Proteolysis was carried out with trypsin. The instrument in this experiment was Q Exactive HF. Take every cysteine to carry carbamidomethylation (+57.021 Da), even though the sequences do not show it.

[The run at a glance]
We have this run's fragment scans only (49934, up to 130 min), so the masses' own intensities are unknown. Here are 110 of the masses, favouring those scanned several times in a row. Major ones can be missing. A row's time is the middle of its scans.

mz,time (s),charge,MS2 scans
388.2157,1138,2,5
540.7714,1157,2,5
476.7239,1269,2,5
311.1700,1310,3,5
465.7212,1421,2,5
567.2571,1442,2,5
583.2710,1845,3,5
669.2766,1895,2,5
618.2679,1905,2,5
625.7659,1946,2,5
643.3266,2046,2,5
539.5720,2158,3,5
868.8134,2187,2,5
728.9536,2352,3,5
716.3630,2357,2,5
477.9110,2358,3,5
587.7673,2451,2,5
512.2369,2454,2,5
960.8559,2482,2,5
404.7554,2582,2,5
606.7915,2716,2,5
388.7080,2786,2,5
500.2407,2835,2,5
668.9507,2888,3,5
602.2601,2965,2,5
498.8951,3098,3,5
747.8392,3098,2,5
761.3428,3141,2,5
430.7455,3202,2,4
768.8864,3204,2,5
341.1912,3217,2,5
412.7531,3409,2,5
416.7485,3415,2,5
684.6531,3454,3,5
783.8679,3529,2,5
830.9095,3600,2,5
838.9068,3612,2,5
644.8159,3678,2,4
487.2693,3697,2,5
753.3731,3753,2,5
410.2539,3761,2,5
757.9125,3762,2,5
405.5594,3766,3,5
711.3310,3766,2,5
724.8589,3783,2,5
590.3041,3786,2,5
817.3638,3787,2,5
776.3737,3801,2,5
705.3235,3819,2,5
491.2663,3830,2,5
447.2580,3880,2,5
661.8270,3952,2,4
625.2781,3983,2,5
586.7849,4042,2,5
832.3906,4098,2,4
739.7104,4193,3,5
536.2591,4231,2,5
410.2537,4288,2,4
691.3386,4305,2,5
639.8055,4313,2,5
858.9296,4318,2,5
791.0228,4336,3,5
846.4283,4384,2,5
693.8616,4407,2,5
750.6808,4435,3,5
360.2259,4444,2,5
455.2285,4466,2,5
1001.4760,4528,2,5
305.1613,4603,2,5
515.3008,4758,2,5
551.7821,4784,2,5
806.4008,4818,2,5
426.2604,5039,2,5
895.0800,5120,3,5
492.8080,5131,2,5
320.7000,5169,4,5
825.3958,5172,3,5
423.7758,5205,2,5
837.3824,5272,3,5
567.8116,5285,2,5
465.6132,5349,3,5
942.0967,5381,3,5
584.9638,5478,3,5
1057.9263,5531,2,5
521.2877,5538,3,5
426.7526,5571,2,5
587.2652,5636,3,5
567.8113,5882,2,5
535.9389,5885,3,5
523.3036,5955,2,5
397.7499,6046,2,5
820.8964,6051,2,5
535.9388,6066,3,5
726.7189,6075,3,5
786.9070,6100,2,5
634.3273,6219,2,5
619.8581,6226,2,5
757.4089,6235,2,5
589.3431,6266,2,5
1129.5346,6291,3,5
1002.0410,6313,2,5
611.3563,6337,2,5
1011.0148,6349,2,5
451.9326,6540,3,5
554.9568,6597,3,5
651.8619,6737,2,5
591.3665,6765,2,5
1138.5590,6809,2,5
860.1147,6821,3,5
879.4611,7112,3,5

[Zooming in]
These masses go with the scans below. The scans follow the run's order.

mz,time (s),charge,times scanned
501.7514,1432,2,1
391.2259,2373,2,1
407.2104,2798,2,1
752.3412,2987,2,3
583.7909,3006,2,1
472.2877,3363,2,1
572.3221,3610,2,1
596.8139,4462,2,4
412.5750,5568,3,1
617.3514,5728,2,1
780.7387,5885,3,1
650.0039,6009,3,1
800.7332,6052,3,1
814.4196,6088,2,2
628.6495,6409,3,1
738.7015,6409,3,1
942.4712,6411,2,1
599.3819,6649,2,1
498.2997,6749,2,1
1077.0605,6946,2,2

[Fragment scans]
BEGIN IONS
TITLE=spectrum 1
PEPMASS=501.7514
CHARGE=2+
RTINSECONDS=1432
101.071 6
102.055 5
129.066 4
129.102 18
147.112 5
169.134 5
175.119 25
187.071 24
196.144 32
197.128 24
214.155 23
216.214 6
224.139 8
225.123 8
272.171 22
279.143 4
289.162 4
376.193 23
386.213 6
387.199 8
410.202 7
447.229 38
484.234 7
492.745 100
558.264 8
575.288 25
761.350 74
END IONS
Best candidate: QLGEQASNR 99%
Marked peaks: 492.745 precursor-18^2, 761.350 y7, 447.229 y4, 575.288 y5, 175.119 y1, 187.071 internal-GE, 376.193 y3, 214.155 a2, 224.139 b2-18, 225.123 b2-17, 558.264 y5-17, 410.202 b4-18, 101.071 a1, 102.055 Imm-E, 279.143 y5-18^2, 289.162 y2

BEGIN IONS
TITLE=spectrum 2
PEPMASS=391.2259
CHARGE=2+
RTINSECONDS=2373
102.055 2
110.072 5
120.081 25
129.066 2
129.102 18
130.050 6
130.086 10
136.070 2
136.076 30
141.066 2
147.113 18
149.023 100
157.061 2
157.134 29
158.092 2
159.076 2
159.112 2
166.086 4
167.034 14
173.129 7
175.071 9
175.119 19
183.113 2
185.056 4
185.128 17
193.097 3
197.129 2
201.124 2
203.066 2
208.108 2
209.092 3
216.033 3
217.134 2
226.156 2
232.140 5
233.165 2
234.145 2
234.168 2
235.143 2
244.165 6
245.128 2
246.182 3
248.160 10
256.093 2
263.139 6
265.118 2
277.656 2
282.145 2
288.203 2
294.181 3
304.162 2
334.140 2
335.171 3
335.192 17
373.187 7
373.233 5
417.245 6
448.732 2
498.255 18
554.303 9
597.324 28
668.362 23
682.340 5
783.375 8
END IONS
Best candidate: LAVYSTK 95%
Marked peaks: 136.076 Imm-Y, 157.134 a2, 597.324 y5, 668.362 y6, 147.113 y1, 129.102 y1-18, 498.255 y4, 185.128 b2, 335.192 y3, 248.160 y2, 130.086 y1-17

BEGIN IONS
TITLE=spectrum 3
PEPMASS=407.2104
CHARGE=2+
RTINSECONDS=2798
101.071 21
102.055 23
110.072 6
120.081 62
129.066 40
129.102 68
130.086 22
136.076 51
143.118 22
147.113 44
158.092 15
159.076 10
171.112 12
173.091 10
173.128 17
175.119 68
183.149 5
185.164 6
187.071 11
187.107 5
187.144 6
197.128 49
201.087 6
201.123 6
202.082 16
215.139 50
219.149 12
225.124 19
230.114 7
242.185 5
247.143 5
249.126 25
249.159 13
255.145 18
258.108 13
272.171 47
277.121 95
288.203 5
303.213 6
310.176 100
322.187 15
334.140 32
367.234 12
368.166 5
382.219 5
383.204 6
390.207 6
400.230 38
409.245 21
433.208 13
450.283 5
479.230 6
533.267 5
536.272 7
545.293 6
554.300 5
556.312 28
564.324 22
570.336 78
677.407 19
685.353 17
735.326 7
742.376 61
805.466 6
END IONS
Best candidate: AGEFVYK 99%
Marked peaks: 310.176 y2, 129.102 y1-18, 120.081 Imm-F, 742.376 y6, 136.076 Imm-Y, 147.113 y1, 129.066 b2, 334.140 internal-GEF, 556.312 y4, 102.055 Imm-E, 130.086 y1-17, 101.071 a2, 409.245 y3, 685.353 y5, 433.208 internal-GEFV, 258.108 b3, 230.114 a3
Likely also present: ISNTQLNKFR, charge 3, m/z 407.56; its peaks: 175.119 y1, 201.123 b2, 322.187 y2, 450.283 y3, 564.324 y4, 677.407 y5, 805.466 y6

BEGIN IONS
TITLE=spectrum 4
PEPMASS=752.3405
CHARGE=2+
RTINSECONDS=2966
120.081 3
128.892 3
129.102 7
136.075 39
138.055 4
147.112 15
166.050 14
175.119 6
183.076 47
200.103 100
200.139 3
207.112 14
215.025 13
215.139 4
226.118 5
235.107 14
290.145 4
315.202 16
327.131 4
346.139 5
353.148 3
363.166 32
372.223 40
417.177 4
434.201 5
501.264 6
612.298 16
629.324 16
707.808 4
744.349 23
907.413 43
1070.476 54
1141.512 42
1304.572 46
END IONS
Best candidate: AQYAYYDQQ[+0.9840]GPAK 99%
Marked peaks: 200.103 b2, 1070.476 y9, 183.076 b2-17, 1304.572 y11, 907.413 y8, 1141.512 y10, 372.223 y4, 136.075 Imm-Y, 363.166 b3, 744.349 y7, 315.202 y3, 629.324 y6, 612.298 y6-17, 147.112 y1, 235.107 internal-YA, 207.112 internal-YA-28, 129.102 y1-18, 501.264 y5, 226.118 internal-GPA, 434.201 b4, 346.139 b3-17, 327.131 internal-YY, 417.177 b4-17, 200.139 y2-18

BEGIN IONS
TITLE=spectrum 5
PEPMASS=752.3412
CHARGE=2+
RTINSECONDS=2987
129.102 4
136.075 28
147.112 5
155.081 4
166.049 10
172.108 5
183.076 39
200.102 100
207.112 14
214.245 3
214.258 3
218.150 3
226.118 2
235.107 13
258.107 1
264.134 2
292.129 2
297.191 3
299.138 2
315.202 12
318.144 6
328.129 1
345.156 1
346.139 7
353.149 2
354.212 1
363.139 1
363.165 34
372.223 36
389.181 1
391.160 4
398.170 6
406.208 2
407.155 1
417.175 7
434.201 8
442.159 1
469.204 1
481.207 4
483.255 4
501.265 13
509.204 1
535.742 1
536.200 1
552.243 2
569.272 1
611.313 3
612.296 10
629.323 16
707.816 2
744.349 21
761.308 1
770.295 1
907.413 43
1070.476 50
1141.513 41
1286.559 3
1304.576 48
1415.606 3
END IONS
The same precursor as scan 4 and at about the same time. The peaks in common include scan 4's y4, y5, y6, y7, y8, y9, y10 and y11.
Best candidate: AQYAYYDQQ[+0.9840]GPAK 99%
Marked peaks: 200.102 b2, 1070.476 y9, 1304.576 y11, 907.413 y8, 1141.513 y10, 183.076 b2-17, 372.223 y4, 363.165 b3, 136.075 Imm-Y, 744.349 y7, 629.323 y6, 207.112 internal-YA-28, 235.107 internal-YA, 501.265 y5, 315.202 y3, 612.296 y6-17, 434.201 b4, 417.175 b4-17, 346.139 b3-17, 398.170 internal-YAY, 147.112 y1, 172.108 a2, 155.081 internal-GP, 129.102 y1-18, 1415.606 y12-17, 297.191 y3-18, 1286.559 y11-18, 218.150 y2, 707.816 y12-18^2, 406.208 a4, 226.118 internal-GPA, 264.134 internal-QY-28, 292.129 internal-QY, 345.156 b3-18, 407.155 internal-YDQ, 535.742 y9^2, 442.159 internal-YYD, 258.107 internal-QQ[+0.9840], 354.212 y4-18, 536.200 internal-YDQQ[+0.9840]

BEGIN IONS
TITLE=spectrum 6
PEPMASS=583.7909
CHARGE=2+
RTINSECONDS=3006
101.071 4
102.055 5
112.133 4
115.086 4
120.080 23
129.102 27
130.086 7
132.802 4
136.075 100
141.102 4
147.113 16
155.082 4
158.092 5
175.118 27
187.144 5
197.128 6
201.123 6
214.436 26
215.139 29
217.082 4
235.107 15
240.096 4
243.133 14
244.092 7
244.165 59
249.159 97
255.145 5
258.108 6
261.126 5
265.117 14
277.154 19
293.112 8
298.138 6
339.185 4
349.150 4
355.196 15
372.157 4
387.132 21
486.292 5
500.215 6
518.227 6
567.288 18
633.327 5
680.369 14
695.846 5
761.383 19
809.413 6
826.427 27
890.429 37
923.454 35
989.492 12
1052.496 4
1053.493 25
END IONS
Best candidate: LYEQM[+15.9949]LEPK 99%
Marked peaks: 136.075 Imm-Y, 249.159 a2, 244.165 y2, 890.429 y7, 215.139 internal-LE-28, 129.102 y1-18, 826.427 y7-64, 1053.493 y8, 277.154 b2, 761.383 y6, 147.113 y1, 355.196 y3-18, 265.117 internal-YE-28, 243.133 internal-LE, 989.492 y8-64, 293.112 internal-YE, 130.086 y1-17, 518.227 internal-EQM[+15.9949]L, 258.108 internal-EQ, 102.055 Imm-E, 486.292 y4, 261.126 internal-M[+15.9949]L, 633.327 y5, 240.096 internal-EQ-18, 101.071 Imm-Q

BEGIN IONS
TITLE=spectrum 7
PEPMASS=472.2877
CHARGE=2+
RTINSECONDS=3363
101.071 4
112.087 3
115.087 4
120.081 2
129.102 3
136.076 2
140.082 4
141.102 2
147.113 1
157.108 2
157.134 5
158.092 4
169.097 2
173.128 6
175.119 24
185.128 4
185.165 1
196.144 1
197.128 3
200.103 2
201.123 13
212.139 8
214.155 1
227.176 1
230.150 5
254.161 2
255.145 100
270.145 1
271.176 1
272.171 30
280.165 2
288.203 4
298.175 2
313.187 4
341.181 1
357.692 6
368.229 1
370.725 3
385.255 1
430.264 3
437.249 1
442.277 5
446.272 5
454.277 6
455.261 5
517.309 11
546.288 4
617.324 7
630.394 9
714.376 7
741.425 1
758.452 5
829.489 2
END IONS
Best candidate: LAQIAGTIR isolated at M+1 90%
Marked peaks: 175.119 y1, 517.309 y5, 630.394 y6, 446.272 y4, 758.452 y7, 157.134 a2, 185.128 b2, 158.092 y1-17, 313.187 b3, 101.071 Imm-Q, 288.203 y2, 112.087 Imm-R-17, 370.725 y7-18^2, 829.489 y8, 157.108 y1-18, 271.176 y2-17, 741.425 y7-17

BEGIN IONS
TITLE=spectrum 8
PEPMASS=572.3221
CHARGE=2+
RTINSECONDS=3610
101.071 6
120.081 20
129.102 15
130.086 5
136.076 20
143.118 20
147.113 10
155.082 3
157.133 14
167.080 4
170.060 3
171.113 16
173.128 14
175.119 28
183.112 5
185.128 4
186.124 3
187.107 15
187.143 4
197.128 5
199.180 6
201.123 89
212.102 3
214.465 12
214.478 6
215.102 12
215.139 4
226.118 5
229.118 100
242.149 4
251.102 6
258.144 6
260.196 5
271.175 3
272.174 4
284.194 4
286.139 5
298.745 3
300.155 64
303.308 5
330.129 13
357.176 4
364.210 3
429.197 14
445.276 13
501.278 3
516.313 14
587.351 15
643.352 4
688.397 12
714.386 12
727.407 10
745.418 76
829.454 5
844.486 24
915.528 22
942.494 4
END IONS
Best candidate: DLAVGTAAGQIK 99%
Marked peaks: 229.118 b2, 201.123 a2, 745.418 y8, 300.155 b3, 844.486 y9, 915.528 y10, 143.118 internal-AV-28, 171.113 internal-AV, 129.102 y1-18, 587.351 y6, 157.133 internal-LA-28, 516.313 y5, 445.276 y4, 688.397 y7, 147.113 y1, 727.407 y8-18, 258.144 internal-VGT, 101.071 Imm-Q, 130.086 y1-17, 260.196 y2, 185.128 internal-LA, 242.149 internal-QI, 284.194 internal-LAV, 364.210 y8-18^2

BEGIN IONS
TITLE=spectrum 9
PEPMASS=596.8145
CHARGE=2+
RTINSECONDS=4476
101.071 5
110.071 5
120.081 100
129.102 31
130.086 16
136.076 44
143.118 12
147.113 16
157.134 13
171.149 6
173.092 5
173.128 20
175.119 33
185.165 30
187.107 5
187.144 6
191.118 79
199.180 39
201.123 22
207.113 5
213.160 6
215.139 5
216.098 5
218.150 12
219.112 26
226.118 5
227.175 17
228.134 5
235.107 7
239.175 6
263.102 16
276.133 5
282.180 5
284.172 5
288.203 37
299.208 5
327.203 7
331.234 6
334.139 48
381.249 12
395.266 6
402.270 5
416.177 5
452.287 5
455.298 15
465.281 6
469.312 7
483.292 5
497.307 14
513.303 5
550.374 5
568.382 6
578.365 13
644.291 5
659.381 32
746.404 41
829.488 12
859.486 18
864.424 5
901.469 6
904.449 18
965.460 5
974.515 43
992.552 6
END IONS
Best candidate: AFDLSQEAIAK 99%
Marked peaks: 120.081 Imm-F, 191.118 a2, 334.139 b3, 974.515 y9, 746.404 y7, 129.102 y1-18, 219.112 b2, 201.123 y2-17, 859.486 y8, 147.113 y1, 263.102 internal-FD, 130.086 y1-17, 218.150 y2, 235.107 internal-FD-28, 331.234 y3, 402.270 y4, 416.177 internal-SQEA, 513.303 y5-18, 216.098 internal-SQ, 101.071 Imm-Q

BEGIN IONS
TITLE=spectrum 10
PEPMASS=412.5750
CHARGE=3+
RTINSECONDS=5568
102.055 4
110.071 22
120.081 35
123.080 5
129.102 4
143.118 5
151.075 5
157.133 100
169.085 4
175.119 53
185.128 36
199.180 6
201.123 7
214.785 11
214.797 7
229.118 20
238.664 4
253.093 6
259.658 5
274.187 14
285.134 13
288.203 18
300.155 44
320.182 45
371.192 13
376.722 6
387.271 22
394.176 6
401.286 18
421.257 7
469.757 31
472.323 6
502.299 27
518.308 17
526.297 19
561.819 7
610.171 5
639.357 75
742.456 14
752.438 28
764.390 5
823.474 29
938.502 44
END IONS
Best candidate: IAIDAIHDLVR 99%
Marked peaks: 157.133 a2, 639.357 y5, 175.119 y1, 320.182 y5^2, 938.502 y8, 300.155 internal-AID, 185.128 b2, 469.757 y8^2, 823.474 y7, 752.438 y6, 502.299 y4, 110.071 Imm-H, 387.271 y3, 229.118 internal-ID, 526.297 y9^2, 274.187 y2, 371.192 internal-AIDA, 201.123 internal-ID-28, 561.819 y10^2, 253.093 internal-HD, 376.722 y6^2

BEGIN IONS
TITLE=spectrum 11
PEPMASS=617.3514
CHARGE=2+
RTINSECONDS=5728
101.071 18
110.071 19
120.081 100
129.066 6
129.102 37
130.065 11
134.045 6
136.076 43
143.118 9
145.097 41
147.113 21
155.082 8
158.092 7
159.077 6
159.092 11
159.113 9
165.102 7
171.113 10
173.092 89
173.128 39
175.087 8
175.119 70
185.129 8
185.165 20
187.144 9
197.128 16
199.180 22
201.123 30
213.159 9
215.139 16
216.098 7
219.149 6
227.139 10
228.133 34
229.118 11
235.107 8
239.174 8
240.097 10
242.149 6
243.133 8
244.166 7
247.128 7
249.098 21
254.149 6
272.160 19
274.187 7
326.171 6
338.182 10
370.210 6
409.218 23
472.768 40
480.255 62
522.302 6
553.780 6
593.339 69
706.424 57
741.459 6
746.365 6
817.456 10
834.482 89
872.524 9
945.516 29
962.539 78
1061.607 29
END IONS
Best candidate: TAVQQLIAAYR 99%
Marked peaks: 173.092 b2, 834.482 y7, 962.539 y8, 175.119 y1, 593.339 y5, 480.255 y4, 706.424 y6, 136.076 Imm-Y, 145.097 a2, 228.133 internal-VQ, 945.516 y8-17, 1061.607 y9, 409.218 y3, 272.160 b3, 101.071 Imm-Q, 171.113 internal-AV, 817.456 y7-17, 338.182 y2, 143.118 internal-AV-28, 185.129 internal-IA, 235.107 internal-AY, 155.082 b2-18, 158.092 y1-17, 244.166 a3, 242.149 internal-QL, 254.149 b3-18, 370.210 internal-QQL

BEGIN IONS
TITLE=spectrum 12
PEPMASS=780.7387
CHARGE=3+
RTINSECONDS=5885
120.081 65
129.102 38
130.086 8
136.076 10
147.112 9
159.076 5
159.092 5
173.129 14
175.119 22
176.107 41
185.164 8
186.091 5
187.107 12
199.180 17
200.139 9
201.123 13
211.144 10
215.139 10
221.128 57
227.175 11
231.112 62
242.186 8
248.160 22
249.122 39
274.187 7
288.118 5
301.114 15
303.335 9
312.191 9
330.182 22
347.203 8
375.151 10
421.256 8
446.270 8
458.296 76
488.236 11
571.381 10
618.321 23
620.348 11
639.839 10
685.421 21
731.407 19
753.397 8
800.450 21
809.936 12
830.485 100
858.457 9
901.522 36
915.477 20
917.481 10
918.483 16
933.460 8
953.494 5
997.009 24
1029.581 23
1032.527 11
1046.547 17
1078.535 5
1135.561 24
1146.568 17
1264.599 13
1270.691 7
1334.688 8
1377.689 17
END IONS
Best candidate: GALFYARADNLNNWLGDVATR isolated at M+3 45% or GALFYARADNLN[+0.9840]NWLGDVATR isolated at M+2 10% or GALFYARADNLNN[+0.9840]WLGDVATR isolated at M+2 5%
Marked peaks under the best match: 120.081 Imm-F, 618.321 y6, 175.119 y1, 731.407 y7, 918.483 y8 13C, 917.481 y8, 136.076 Imm-Y, 446.270 y4, 347.203 y3, 159.092 Imm-W

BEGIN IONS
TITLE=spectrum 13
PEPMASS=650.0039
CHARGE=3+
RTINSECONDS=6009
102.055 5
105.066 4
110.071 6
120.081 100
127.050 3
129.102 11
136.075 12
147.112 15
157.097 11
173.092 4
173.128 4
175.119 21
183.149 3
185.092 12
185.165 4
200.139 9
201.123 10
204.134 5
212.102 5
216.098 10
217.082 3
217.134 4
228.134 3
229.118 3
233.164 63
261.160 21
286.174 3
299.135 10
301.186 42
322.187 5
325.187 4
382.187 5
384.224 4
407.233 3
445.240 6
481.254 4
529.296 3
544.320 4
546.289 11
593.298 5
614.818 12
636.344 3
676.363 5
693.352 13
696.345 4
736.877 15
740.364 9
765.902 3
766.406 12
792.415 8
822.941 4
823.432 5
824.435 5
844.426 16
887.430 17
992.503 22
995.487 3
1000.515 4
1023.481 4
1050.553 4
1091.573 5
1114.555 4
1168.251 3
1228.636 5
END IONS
Best candidate: no reliable match

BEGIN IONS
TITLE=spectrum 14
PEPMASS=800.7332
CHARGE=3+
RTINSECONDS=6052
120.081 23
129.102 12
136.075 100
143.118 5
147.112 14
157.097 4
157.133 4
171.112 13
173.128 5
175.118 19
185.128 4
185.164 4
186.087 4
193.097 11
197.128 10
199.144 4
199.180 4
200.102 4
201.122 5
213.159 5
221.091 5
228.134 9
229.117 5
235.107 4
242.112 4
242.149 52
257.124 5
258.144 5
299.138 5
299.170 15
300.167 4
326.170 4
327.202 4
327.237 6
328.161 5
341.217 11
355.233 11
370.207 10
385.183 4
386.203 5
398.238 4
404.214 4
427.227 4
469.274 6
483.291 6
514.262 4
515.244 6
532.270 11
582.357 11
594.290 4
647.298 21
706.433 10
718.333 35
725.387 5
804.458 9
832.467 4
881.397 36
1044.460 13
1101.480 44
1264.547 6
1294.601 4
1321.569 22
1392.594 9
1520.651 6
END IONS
Best candidate: GALIGAVVAGAGAAGYGYYADQQEK 99%
Marked peaks: 136.075 Imm-Y, 242.149 b3, 1101.480 y9, 881.397 y7, 718.333 y6, 1321.569 y11, 647.298 y5, 299.170 internal-VAGA, 147.112 y1, 1044.460 y8, 171.112 internal-IG, 129.102 y1-18, 355.233 b4, 193.097 internal-GY-28, 341.217 internal-IGAV, 532.270 y4, 582.357 b7, 1392.594 y12, 228.134 internal-GAV, 1520.651 y14, 515.244 y4-17, 483.291 b6, 1264.547 y10, 327.237 a4, 257.124 internal-QQ, 386.203 y3-18, 221.091 internal-GY, 143.118 internal-IG-28, 258.144 y2-18, 186.087 internal-GAG, 199.144 internal-VV, 157.133 internal-AL-28, 185.128 internal-AL, 514.262 y4-18, 327.202 internal-GAVV, 404.214 y3, 200.102 internal-AGA, 235.107 internal-YA

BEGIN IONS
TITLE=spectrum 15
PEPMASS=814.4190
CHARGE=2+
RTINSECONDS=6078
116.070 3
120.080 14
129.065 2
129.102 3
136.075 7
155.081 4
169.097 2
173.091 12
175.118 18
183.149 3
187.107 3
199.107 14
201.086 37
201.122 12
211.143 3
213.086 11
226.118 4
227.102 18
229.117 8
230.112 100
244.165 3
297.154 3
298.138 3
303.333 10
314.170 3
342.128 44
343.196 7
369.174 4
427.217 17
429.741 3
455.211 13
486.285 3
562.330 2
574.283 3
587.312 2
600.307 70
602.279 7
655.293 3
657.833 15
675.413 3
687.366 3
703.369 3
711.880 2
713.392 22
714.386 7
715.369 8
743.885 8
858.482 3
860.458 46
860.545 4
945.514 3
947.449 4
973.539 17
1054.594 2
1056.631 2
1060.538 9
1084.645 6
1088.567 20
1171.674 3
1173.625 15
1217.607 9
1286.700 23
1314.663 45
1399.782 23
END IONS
Best candidate: AEIPEDIFLPQAER 99%
Marked peaks: 600.307 y5, 860.458 y7, 1314.663 y11, 342.128 internal-PED, 201.086 b2, 713.392 y6, 1088.567 y9, 175.118 y1, 227.102 internal-PE, 973.539 y8, 657.833 y11^2, 120.080 Imm-F, 199.107 internal-PE-28, 455.211 internal-IPED, 173.091 a2, 201.122 internal-DI-28, 1217.607 y10, 229.117 internal-DI, 602.279 internal-PEDIF, 226.118 internal-PQ, 183.149 internal-IP-28, 297.154 internal-PQA, 314.170 b3, 211.143 internal-IP, 655.293 b6

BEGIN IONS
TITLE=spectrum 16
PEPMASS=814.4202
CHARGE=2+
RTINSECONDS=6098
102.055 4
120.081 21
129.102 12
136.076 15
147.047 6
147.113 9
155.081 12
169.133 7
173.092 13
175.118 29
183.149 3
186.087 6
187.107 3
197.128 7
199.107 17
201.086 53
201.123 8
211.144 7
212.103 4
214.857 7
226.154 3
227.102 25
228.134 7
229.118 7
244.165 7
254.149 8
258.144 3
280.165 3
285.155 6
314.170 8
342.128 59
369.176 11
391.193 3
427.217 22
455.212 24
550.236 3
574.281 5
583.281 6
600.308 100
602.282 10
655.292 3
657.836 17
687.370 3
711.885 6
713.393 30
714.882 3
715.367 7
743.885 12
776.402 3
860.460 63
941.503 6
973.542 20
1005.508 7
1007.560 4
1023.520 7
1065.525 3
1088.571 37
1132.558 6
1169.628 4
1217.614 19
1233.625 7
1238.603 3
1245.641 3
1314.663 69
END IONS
The same precursor as scan 15 and at about the same time. Shared peaks include that scan's y5, y6, y7, y8, y9, y10, y11 and y11^2.
Best candidate: AEIPEDIFLPQAER 99%
Marked peaks: 600.308 y5, 1314.663 y11, 860.460 y7, 342.128 internal-PED, 201.086 b2, 1088.571 y9, 713.393 y6, 175.118 y1, 227.102 internal-PE, 455.212 internal-IPED, 120.081 Imm-F, 973.542 y8, 1217.614 y10, 657.836 y11^2, 199.107 internal-PE-28, 173.092 a2, 602.282 internal-PEDIF, 201.123 internal-DI-28, 314.170 b3, 715.367 internal-PEDIFL, 211.144 internal-IP, 229.118 internal-DI, 583.281 y5-17, 102.055 Imm-E, 655.292 b6, 183.149 internal-IP-28

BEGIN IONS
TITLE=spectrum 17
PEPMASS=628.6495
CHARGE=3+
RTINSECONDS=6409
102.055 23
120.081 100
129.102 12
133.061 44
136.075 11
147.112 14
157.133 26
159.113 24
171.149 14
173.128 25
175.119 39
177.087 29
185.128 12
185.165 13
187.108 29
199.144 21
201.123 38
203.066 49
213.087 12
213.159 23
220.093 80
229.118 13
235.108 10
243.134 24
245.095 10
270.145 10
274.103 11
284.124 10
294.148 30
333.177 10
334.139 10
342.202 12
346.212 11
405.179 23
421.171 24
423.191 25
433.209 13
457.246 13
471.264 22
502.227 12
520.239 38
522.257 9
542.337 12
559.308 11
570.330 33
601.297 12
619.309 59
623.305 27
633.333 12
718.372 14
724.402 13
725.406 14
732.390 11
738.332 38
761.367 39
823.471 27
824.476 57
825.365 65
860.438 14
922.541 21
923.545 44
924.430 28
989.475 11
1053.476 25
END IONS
Best candidate: VSDAFVVLEVSDTVEM[+15.9949]K 99%
Marked peaks: 120.081 Imm-F, 825.365 y7, 619.309 b6, 761.367 y7-64, 738.332 y6, 520.239 b5, 294.148 y2, 187.108 b2, 924.430 y8, 623.305 y5, 1053.476 y9, 423.191 y3, 421.171 internal-SDAF, 159.113 a2, 405.179 y3-18, 102.055 Imm-E, 860.438 y8-64, 147.112 y1, 718.372 b7, 433.209 internal-DAFV, 601.297 b6-18, 502.227 b5-18, 129.102 y1-18, 342.202 internal-VLE, 989.475 y9-64, 346.212 internal-FVV, 274.103 internal-SDA, 559.308 y5-64, 334.139 internal-DAF, 284.124 b3-18, 522.257 y4

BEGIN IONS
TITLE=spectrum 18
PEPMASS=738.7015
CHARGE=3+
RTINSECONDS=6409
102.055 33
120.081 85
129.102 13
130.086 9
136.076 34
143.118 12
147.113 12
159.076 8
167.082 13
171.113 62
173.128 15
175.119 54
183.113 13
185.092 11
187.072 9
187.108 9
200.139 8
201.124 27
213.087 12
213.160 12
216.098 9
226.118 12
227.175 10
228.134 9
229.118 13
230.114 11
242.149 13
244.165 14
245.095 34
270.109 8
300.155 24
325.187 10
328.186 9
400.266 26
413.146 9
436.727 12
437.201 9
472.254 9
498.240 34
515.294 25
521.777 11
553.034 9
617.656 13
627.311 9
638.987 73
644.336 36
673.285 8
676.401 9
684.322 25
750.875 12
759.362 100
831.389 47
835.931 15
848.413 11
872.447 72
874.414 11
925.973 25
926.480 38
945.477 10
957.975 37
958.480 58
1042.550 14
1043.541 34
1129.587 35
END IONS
Best candidate: LGEPM[+15.9949]GLEELSGLIDEDRPK 99%
Marked peaks: 759.362 y6, 638.987 y17^3, 872.447 y7, 171.113 b2, 958.480 y17^2 13C, 926.480 y17-64^2 13C, 957.975 y17^2, 644.336 y5, 1129.587 y10, 102.055 Imm-E, 400.266 y3, 515.294 y4, 925.973 y17-64^2, 300.155 b3, 835.931 y15^2, 244.165 y2, 1042.550 y9, 129.102 y1-18, 143.118 a2, 750.875 y13^2, 147.113 y1, 436.727 y7^2, 521.777 y9^2, 130.086 y1-17, 627.311 y5-17, 673.285 internal-PM[+15.9949]GLEE

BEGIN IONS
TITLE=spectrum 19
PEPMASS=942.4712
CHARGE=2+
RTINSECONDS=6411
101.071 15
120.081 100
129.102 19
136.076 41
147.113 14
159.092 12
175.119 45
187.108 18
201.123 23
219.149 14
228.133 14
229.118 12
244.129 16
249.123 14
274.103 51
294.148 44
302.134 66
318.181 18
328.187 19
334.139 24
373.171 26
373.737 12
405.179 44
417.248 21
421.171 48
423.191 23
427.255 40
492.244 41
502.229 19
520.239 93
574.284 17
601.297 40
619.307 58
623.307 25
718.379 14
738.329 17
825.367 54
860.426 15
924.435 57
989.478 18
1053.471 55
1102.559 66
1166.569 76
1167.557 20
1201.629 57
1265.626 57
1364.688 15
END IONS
The same neutral mass as scan 17, in a different charge state and at about the same time. Recurring here: that scan's y1, y2, y3, y5, y6, y7, y8 and y9.
Best candidate: VSDAFVVLEVSDTVEM[+15.9949]K 99%
Marked peaks: 120.081 Imm-F, 520.239 b5, 1166.569 y10, 1102.559 y10-64, 302.134 b3, 619.307 b6, 1265.626 y11, 924.435 y8, 1201.629 y11-64, 1053.471 y9, 825.367 y7, 274.103 internal-SDA, 421.171 internal-SDAF, 294.148 y2, 405.179 y3-18, 492.244 a5, 601.297 b6-18, 373.171 b4, 623.307 y5, 334.139 internal-DAF, 201.123 internal-TV, 423.191 y3, 417.248 internal-AFVV, 502.229 b5-18, 129.102 y1-18, 989.478 y9-64, 318.181 internal-AFV, 187.108 b2, 738.329 y6, 1364.688 y12, 718.379 b7, 147.113 y1, 229.118 internal-EV

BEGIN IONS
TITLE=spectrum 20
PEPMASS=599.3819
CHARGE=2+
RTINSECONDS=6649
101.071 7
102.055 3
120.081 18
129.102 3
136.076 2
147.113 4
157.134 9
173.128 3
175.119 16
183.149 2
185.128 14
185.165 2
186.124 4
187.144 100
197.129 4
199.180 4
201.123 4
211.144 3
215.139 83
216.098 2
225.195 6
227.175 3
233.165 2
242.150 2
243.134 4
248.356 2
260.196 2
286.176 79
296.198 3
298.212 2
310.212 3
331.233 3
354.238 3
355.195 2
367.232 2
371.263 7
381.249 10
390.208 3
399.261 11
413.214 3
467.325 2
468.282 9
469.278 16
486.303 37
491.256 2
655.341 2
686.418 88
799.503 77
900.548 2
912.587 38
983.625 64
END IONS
Best candidate: TLALLSLPLTR 99%
Marked peaks: 187.144 a2, 686.418 y6, 215.139 b2, 286.176 b3, 799.503 y7, 983.625 y9, 912.587 y8, 486.303 y4, 175.119 y1, 469.278 y4-17, 185.128 internal-LA, 399.261 b4, 381.249 b4-18, 157.134 internal-LA-28, 371.263 a4, 201.123 internal-LS, 197.129 b2-18, 199.180 internal-LL-28, 173.128 internal-LS-28, 211.144 internal-LP, 227.175 internal-LL, 298.212 internal-LAL, 183.149 internal-LP-28

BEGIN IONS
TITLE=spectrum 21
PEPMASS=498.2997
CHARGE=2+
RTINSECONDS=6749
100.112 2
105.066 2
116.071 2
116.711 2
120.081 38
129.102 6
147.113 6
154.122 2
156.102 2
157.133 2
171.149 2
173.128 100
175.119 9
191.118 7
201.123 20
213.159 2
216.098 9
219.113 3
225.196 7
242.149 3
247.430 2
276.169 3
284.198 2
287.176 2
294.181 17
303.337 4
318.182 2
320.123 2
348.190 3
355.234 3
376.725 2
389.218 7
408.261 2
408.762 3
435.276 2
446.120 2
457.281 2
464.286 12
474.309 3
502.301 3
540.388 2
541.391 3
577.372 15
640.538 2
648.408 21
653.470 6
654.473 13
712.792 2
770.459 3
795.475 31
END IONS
Best candidate: SLFALGLFK 95%
Marked peaks: 173.128 a2, 120.081 Imm-F, 795.475 y7, 648.408 y6, 201.123 b2, 294.181 y2, 577.372 y5, 464.286 y4, 389.218 internal-FALG, 191.118 internal-FA-28, 129.102 y1-18, 147.113 y1, 219.113 internal-FA, 242.149 internal-ALG, 348.190 b3, 276.169 y2-18, 355.234 internal-ALGL, 318.182 internal-GLF, 284.198 internal-LGL

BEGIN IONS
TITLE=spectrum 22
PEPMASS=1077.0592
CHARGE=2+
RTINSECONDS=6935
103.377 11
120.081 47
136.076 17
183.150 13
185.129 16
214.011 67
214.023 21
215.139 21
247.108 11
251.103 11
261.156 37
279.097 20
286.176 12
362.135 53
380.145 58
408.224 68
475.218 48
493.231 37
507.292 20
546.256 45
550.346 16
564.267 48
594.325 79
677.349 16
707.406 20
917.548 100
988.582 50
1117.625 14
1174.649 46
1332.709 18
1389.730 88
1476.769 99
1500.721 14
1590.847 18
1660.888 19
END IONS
Best candidate: unidentified

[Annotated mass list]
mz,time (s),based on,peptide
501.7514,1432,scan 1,QLGEQASNR
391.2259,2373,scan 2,LAVYSTK
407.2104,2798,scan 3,AGEFVYK
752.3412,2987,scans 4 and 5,AQYAYYDQQ[+0.9840]GPAK
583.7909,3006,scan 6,LYEQM[+15.9949]LEPK
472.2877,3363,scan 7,LAQIAGTIR isolated at M+1
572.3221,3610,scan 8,DLAVGTAAGQIK
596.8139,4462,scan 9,AFDLSQEAIAK
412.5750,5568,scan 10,IAIDAIHDLVR
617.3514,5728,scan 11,TAVQQLIAAYR
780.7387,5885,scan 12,GALFYARADNLNNWLGDVATR isolated at M+3 (only a guess)
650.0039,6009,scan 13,unassigned
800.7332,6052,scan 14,GALIGAVVAGAGAAGYGYYADQQEK
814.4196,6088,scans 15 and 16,AEIPEDIFLPQAER
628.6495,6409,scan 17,VSDAFVVLEVSDTVEM[+15.9949]K
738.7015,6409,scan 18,LGEPM[+15.9949]GLEELSGLIDEDRPK
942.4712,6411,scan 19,VSDAFVVLEVSDTVEM[+15.9949]K
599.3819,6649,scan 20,TLALLSLPLTR
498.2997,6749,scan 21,SLFALGLFK
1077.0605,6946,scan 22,unassigned